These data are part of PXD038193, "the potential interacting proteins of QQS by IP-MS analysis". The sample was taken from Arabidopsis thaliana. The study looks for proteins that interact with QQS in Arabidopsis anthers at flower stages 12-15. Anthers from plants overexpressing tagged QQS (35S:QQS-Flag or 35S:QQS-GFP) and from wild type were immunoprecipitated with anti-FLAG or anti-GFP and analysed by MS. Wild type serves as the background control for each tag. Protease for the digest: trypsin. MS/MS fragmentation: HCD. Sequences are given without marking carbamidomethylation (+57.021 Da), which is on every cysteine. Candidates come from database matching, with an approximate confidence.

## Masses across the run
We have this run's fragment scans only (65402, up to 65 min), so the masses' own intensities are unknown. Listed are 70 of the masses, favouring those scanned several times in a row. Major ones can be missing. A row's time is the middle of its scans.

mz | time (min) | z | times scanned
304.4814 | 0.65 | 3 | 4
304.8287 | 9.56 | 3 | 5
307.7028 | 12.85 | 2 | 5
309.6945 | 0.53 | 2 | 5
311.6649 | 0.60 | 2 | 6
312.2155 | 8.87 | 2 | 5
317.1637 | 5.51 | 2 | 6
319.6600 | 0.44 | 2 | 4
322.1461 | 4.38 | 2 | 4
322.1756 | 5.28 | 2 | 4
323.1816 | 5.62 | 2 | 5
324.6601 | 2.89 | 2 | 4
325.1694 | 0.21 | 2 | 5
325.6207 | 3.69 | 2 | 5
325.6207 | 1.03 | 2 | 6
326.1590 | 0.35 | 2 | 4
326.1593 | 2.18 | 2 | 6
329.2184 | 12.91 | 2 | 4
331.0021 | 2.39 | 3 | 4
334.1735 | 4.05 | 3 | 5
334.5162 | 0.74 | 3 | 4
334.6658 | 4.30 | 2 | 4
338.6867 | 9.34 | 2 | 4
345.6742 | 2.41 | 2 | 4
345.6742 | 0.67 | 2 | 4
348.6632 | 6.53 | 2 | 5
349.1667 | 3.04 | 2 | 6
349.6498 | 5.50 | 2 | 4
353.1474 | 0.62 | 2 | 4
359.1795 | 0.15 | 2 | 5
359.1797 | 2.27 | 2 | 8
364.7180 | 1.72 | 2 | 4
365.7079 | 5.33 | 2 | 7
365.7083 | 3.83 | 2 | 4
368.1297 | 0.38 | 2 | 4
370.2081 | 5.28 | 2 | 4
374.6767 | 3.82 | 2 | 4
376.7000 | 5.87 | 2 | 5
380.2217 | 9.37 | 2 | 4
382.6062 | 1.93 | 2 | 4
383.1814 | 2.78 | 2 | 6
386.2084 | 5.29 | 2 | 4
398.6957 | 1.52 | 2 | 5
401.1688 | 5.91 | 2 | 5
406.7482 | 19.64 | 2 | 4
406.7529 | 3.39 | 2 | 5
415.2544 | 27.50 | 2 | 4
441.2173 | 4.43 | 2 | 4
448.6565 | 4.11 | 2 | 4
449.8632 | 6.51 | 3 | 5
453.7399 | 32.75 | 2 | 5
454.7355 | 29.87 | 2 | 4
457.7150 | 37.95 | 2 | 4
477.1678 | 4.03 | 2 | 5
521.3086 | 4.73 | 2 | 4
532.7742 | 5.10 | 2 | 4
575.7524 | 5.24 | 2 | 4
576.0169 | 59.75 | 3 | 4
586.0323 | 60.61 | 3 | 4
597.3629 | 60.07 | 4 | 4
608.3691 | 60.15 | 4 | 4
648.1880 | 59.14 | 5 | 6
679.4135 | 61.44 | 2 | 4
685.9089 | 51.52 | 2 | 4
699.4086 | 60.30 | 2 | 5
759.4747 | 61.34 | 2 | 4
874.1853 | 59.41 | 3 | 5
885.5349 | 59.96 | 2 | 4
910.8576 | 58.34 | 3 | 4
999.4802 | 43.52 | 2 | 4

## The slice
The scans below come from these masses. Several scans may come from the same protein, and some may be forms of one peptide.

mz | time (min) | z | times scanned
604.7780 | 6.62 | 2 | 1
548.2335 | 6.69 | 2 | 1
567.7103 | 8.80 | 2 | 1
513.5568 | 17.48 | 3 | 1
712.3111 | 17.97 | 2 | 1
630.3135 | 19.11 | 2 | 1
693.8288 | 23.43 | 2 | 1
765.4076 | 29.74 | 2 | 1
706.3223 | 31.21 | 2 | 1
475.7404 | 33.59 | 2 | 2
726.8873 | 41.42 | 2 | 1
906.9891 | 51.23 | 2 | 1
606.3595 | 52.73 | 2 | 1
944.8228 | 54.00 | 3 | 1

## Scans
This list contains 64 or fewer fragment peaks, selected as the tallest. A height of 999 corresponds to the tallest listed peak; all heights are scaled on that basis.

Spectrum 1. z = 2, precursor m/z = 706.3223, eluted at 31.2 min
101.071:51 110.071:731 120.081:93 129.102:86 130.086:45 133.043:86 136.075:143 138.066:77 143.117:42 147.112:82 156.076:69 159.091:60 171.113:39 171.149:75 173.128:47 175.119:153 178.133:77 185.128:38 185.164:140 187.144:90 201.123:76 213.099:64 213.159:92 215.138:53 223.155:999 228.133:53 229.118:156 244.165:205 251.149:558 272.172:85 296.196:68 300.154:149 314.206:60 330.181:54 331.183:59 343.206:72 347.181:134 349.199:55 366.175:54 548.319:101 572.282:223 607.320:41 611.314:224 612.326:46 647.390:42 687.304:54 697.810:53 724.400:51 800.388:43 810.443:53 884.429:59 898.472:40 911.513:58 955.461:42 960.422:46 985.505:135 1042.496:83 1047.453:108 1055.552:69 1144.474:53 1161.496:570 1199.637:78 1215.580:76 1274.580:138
Assignments: 110.071 = H immonium; 120.081 = F immonium; 133.043 = C(cam) immonium; 136.075 = Y immonium; 175.119 = y1; 201.123 = int(ID-CO); 223.155 = a2; 228.133 = int(IN); 229.118 = int(ID); 251.149 = b2; 347.181 = b3-H2O; 572.282 = y4; 687.304 = y5; 697.810 = p-NH3^2; 800.388 = y6; 960.422 = y7; 1047.453 = y8; 1144.474 = y9-NH3; 1161.496 = y9; 1274.580 = y10
Proposed sequence: HINSCIDSYFR [confident]

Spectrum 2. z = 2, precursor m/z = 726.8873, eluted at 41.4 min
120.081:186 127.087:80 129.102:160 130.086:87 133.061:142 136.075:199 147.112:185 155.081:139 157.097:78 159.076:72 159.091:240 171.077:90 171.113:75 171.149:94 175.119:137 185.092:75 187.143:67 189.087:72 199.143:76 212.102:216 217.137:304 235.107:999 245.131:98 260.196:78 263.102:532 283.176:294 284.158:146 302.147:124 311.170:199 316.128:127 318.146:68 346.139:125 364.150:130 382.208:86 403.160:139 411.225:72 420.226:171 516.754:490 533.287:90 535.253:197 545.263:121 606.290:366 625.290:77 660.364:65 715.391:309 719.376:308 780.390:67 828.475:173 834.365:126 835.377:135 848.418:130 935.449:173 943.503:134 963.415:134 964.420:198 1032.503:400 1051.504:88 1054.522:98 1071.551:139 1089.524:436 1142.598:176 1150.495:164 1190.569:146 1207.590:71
Assignments: 127.087 = a2; 155.081 = b2; 175.119 = y1; 212.102 = b3; 283.176 = a4; 311.170 = b4; 382.208 = b5; 625.290 = b7; 715.391 = y6; 828.475 = y7; 943.503 = y8; 1071.551 = y9; 1142.598 = y10
Proposed sequence: PGGVAQDLPLGLCR [confident]

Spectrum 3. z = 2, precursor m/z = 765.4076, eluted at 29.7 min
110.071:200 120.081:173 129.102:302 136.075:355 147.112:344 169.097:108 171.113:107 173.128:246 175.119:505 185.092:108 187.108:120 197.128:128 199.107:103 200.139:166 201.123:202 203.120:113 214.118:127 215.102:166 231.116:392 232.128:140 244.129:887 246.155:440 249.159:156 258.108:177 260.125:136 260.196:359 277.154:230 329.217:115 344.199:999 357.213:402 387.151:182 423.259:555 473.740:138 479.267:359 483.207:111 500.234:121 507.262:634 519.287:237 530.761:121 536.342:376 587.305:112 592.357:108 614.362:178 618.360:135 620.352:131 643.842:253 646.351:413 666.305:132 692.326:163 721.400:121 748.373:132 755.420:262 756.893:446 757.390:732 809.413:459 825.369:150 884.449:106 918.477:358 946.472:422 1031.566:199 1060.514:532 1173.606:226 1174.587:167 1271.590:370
Assignments: none
Proposed sequence: no peptide assigned

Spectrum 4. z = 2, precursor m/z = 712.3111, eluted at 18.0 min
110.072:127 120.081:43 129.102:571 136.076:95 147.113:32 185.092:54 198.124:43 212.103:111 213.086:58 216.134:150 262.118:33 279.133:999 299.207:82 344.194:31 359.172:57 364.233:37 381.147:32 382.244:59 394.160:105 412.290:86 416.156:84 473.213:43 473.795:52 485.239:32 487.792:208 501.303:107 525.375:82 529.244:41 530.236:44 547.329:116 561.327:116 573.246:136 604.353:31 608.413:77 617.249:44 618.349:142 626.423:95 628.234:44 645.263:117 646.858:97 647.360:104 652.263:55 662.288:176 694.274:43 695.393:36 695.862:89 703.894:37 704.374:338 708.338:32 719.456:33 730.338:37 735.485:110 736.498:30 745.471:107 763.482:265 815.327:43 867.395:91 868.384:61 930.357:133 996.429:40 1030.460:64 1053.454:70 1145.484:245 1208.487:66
Assignments: 110.072 = H immonium; 136.076 = Y immonium; 198.124 = b2-H2O; 216.134 = b2; 279.133 = y2; 394.160 = y3; 416.156 = int(HYD); 529.244 = int(DLHY); 573.246 = b10^2; 617.249 = b6; 730.338 = b7; 867.395 = b8; 1030.460 = b9; 1145.484 = b10; 1208.487 = y10
Proposed sequence: SKGDNDLHYDPY [confident]

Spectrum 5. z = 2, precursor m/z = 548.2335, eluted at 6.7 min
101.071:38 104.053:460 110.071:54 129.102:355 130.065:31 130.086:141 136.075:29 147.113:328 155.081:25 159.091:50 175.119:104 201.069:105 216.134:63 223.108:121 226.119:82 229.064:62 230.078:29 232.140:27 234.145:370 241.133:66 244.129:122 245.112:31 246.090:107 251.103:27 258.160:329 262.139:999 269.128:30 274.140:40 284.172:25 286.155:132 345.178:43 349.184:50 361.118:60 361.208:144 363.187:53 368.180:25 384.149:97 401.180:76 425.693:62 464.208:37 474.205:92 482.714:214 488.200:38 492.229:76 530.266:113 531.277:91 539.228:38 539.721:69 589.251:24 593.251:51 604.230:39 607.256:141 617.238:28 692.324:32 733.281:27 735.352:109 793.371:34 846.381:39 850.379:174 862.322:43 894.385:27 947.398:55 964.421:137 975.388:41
Assignments: 104.053 = M immonium; 129.102 = y1-H2O; 130.086 = y1-NH3; 147.113 = y1; 216.134 = y2-H2O; 229.064 = b2-NH3; 230.078 = int(ND); 234.145 = y2; 244.129 = int(DK); 245.112 = b4^2; 246.090 = b2; 345.178 = y3-H2O; 361.118 = b3; 363.187 = y3; 368.180 = y6^2; 425.693 = y7^2; 474.205 = y8-NH3^2; 482.714 = y8^2; 488.200 = int(DKDE); 492.229 = y4; 539.228 = p-H2O^2; 539.721 = p-NH3^2; 589.251 = y5-H2O; 607.256 = y5; 733.281 = b6; 735.352 = y6; 850.379 = y7; 862.322 = b7; 947.398 = y8-NH3; 964.421 = y8
Proposed sequence: MNDKDEESK [confident]

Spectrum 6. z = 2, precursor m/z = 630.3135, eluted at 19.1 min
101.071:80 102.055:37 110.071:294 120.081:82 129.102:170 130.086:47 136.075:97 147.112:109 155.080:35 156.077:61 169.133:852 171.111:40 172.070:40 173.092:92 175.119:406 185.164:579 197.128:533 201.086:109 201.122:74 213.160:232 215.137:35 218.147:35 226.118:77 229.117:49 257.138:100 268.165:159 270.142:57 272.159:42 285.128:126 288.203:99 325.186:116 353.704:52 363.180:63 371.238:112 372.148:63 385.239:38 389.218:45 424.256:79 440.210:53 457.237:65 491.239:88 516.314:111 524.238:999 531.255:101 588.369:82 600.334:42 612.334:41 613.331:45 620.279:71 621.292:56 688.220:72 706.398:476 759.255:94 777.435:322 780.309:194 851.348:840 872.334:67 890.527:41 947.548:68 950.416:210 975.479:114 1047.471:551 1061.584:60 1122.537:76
Assignments: 101.071 = Q immonium; 102.055 = E immonium; 169.133 = int(VP-CO); 171.111 = int(VA); 175.119 = y1; 185.164 = a2; 197.128 = int(VP); 213.160 = b2; 268.165 = int(PVA); 363.180 = y3; 491.239 = y4; 524.238 = y9^2; 620.279 = y5; 780.309 = y6; 851.348 = y7; 950.416 = y8; 1047.471 = y9
Proposed sequence: IVPVACEQGMR [confident]

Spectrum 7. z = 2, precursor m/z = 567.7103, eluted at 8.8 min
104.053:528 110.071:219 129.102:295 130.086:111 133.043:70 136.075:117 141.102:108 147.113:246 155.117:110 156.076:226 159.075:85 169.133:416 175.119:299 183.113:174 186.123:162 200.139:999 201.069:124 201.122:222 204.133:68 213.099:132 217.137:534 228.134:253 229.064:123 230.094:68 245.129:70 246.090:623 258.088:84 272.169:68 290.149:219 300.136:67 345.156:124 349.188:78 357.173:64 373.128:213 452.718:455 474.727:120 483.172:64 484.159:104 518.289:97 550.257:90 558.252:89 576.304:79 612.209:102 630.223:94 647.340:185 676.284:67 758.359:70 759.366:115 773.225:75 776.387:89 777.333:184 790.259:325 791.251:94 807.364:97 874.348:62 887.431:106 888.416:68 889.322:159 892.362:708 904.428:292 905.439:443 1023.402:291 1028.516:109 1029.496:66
Assignments: 104.053 = M immonium; 110.071 = H immonium; 133.043 = C(cam) immonium; 156.076 = y1; 213.099 = y2; 229.064 = b2-NH3; 246.090 = b2; 345.156 = b3; 373.128 = y3; 483.172 = y4-H2O; 484.159 = y4-NH3; 612.209 = y5-H2O; 630.223 = y5; 773.225 = y6-NH3; 790.259 = y6; 889.322 = y7
Proposed sequence: MNVCEQCGH [confident]

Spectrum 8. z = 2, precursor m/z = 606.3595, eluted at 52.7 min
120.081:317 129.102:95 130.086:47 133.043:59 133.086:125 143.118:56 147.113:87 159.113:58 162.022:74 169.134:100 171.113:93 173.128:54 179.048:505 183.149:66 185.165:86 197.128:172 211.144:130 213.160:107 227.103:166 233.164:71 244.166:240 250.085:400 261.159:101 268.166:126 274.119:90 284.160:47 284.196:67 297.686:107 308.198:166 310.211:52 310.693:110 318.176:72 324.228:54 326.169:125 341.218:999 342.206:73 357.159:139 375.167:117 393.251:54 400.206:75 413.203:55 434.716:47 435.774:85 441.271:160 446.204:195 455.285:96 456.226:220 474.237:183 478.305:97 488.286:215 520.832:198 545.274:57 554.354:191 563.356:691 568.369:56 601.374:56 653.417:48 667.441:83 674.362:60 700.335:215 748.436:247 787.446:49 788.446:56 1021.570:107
Assignments: 133.043 = C(cam) immonium; 179.048 = y1; 185.165 = a2; 213.160 = b2; 250.085 = y2; 441.271 = b4; 446.204 = y4; 545.274 = y5; 554.354 = b5; 667.441 = b6
Proposed sequence: IVVELIVPVAC [confident]

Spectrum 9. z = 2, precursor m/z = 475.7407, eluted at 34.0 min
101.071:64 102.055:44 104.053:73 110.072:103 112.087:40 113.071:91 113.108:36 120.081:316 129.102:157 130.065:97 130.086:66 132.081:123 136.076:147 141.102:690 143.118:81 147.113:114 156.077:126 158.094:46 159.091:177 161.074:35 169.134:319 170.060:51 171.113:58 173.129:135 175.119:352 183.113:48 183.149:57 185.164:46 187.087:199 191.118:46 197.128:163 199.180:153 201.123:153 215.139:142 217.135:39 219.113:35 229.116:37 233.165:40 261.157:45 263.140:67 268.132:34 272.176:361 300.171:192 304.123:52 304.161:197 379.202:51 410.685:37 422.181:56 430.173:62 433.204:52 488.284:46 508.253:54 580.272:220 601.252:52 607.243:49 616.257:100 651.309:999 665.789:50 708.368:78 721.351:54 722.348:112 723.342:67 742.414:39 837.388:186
Assignments: 102.055 = E immonium; 112.087 = R-NH3 immonium; 120.081 = F immonium; 158.094 = y1-NH3; 159.091 = W immonium; 175.119 = y1; 272.176 = a2; 300.171 = b2; 304.161 = y2; 410.685 = y6-NH3^2; 433.204 = y3; 580.272 = y4; 651.309 = y5; 837.388 = y6
Proposed sequence: LWAFEER [confident]

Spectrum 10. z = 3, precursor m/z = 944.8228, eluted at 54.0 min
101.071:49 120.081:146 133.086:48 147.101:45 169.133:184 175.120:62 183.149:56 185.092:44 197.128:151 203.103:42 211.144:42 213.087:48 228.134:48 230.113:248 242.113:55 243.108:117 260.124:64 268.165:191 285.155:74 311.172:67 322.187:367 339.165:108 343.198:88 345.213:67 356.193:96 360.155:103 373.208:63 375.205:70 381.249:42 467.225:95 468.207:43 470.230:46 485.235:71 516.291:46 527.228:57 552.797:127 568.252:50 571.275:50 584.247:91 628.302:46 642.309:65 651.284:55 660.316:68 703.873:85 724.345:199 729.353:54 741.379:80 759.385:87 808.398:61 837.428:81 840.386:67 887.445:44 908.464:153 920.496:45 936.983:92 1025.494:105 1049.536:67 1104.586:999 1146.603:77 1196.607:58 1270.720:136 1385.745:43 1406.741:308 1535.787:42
Assignments: 101.071 = Q immonium; 120.081 = F immonium; 169.133 = int(PV-CO); 175.120 = y1; 183.149 = int(IP-CO); 185.092 = b2-H2O; 197.128 = int(PV); 203.103 = b2; 211.144 = int(IP); 228.134 = int(VQ); 230.113 = int(QT); 242.113 = b3-H2O; 260.124 = b3; 268.165 = int(GIP); 285.155 = int(LNG); 322.187 = y2; 345.213 = a4; 356.193 = int(QLN); 373.208 = b4; 381.249 = int(IPVA); 552.797 = y10^2; 568.252 = y4; 571.275 = b6-H2O; 642.309 = b7-H2O; 660.316 = b7; 724.345 = y6; 741.379 = b8-H2O; 759.385 = b8; 837.428 = y7; 887.445 = b9; 908.464 = y8; 1104.586 = y10
Proposed sequence: TTGLTDAVQTGTGQLNGIPVALGVMDFR [fairly confident]

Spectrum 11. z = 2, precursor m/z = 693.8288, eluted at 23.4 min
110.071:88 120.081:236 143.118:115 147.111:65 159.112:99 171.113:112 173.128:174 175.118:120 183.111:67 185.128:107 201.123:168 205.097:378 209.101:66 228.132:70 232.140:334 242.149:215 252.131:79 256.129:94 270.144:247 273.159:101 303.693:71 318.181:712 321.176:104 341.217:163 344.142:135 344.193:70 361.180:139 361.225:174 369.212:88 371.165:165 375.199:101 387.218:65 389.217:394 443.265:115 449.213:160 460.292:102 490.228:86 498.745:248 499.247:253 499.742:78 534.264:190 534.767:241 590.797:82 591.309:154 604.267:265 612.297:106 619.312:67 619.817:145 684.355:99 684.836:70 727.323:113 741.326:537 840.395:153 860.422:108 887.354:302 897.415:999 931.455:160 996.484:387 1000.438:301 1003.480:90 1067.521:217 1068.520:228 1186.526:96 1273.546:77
Assignments: 147.111 = y1; 173.128 = a2; 183.111 = b2-H2O; 201.123 = b2; 270.144 = b3-H2O; 321.176 = y3; 369.212 = b4-H2O; 612.297 = y5; 727.323 = y6; 887.354 = y7; 1000.438 = y8
Proposed sequence: ISSVLCDYQSSK [confident]
Further peaks fit a co-eluting peptide: FGLAVGVHNEEGR (2+), giving 175.118 = y1; 205.097 = b2; 232.140 = y2; 318.181 = b3; 361.180 = y3; 389.217 = b4; 490.228 = y4; 604.267 = y5; 741.326 = y6; 840.395 = y7; 897.415 = y8; 996.484 = y9; 1067.521 = y10

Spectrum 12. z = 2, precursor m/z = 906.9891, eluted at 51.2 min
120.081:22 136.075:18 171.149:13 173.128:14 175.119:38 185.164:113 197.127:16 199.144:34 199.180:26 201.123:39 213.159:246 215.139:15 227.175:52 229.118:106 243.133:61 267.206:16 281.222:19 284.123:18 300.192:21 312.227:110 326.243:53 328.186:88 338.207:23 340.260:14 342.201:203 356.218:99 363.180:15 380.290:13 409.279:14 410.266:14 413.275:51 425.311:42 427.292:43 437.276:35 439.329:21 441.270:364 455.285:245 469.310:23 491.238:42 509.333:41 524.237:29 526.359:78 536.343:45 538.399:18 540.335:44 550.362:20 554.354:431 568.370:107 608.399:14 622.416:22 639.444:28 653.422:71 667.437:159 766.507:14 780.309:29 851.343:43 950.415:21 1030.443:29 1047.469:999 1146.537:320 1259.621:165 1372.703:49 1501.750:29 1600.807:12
Compared with scan 6, the neutral mass is about 553.35 Da heavier. Recurring here: scan 6's y1, y3, y4, y6, y7, y8, y9 and y9^2.
Assignments: 171.149 = int(VV-CO); 175.119 = y1; 185.164 = a2; 197.127 = int(VP); 199.144 = int(VV); 199.180 = int(LI-CO); 201.123 = int(VE-CO); 213.159 = b2; 215.139 = int(EL-CO); 227.175 = int(LI); 229.118 = int(VE); 243.133 = int(EL); 312.227 = b3; 326.243 = int(LIV); 328.186 = int(VVE); 338.207 = int(ELI-H2O); 342.201 = int(VEL); 356.218 = int(ELI); 363.180 = y3; 409.279 = int(IVPV); 413.275 = a4; 441.270 = b4; 455.285 = int(VELI); 491.238 = y4; 524.237 = y9^2; 526.359 = a5; 536.343 = b5-H2O; 554.354 = b5; 639.444 = a6; 667.437 = b6; 766.507 = b7; 780.309 = y6; 851.343 = y7; 950.415 = y8; 1030.443 = y9-NH3; 1047.469 = y9; 1146.537 = y10; 1259.621 = y11; 1372.703 = y12; 1501.750 = y13; 1600.807 = y14
Proposed sequence: IVVELIVPVACEQGMR [confident]

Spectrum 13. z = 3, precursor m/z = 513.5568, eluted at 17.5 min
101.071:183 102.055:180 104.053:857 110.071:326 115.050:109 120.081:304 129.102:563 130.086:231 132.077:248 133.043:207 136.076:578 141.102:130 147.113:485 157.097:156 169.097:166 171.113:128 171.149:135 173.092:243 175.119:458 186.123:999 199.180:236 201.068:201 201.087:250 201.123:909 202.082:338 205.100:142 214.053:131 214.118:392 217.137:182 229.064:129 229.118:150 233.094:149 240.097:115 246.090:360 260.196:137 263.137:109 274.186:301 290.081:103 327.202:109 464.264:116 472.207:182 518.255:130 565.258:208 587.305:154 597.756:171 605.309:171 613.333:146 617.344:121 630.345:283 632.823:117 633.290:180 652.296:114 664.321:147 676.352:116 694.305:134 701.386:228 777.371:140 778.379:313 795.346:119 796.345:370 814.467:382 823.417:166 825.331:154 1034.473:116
Against scan 7, this peptide measures about 404.24 Da heavier. Recurring here: that scan's b2. Moved by the same mass: scan 7's y2 to 617.344 (y5 here), y3 to 777.371 (y6 here), y5 to 1034.473 (y8 here).
Assignments: 101.071 = Q immonium; 102.055 = E immonium; 104.053 = M immonium; 110.071 = H immonium; 129.102 = y1-H2O; 130.086 = y1-NH3; 133.043 = C(cam) immonium; 136.076 = Y immonium; 147.113 = y1; 229.064 = b2-NH3; 246.090 = b2; 260.196 = y2; 597.756 = y9^2; 617.344 = y5; 777.371 = y6; 1034.473 = y8
Proposed sequence: MNVCEQCGHYLK [confident]

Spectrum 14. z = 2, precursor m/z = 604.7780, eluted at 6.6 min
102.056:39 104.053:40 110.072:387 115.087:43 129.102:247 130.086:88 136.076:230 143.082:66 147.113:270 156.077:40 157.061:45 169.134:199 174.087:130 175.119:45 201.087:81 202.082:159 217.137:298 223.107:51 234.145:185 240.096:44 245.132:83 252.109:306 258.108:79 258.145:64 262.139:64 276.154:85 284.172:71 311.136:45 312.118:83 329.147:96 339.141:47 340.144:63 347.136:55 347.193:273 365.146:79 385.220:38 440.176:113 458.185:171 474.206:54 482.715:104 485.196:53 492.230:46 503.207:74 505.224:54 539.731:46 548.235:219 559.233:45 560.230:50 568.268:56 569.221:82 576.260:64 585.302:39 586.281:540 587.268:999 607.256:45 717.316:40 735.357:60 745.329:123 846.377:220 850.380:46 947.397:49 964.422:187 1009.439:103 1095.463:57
Compared with scan 5, this peptide measures about 113.09 Da heavier. The peaks in common include scan 5's y1, y2, y4, y5, y6, y7, y8 and y8^2. Moved by the same mass: that scan's b3 to 474.206 (b4 here).
Assignments: 102.056 = E immonium; 104.053 = M immonium; 129.102 = y1-H2O; 130.086 = y1-NH3; 147.113 = y1; 217.137 = a2; 234.145 = y2; 245.132 = b2; 474.206 = b4; 482.715 = y8^2; 492.230 = y4; 548.235 = y9^2; 607.256 = y5; 735.357 = y6; 850.380 = y7; 947.397 = y8-NH3; 964.422 = y8; 1095.463 = y9
Proposed sequence: IMNDKDEESK [confident]

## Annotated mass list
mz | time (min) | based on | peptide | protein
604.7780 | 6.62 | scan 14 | IMNDKDEESK | TUFA
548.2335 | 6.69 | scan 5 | MNDKDEESK | TUFA
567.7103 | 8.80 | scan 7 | MNVCEQCGH | accD
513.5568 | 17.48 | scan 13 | MNVCEQCGHYLK | accD
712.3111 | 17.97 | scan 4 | SKGDNDLHYDPY | accD
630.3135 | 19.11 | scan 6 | IVPVACEQGMR | TUFA
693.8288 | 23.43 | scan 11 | ISSVLCDYQSSK | accD
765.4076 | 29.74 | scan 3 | unknown | -
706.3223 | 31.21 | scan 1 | HINSCIDSYFR | accD
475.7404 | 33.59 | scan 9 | LWAFEER | NAD7
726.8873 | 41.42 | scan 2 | PGGVAQDLPLGLCR | NAD7
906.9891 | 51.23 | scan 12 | IVVELIVPVACEQGMR | TUFA
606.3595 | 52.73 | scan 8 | IVVELIVPVAC | TUFA
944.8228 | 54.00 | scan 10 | TTGLTDAVQTGTGQLNGIPVALGVMDFR | accD

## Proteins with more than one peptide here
- Scans 1, 4, 7, 10, 11 and 13: 6 peptides of Acetyl-coenzyme A carboxylase carboxyl transferase subunit beta, chloroplastic (accD, P56765). These scans cover residues 131-142, 153-163, 244-255, 303-330 and 382-393 of its 488 residues.
- Scans 2 and 9: 2 peptides of NADH dehydrogenase [ubiquinone] iron-sulfur protein 2 (NAD7, P93306). These scans cover residues 132-138 and 160-173 of its 394 residues.
- Scans 5, 6, 8, 12 and 14: 5 peptides of Elongation factor Tu, chloroplastic (TUFA, P17745). These scans cover residues 422-431 and 441-456 of its 476 residues.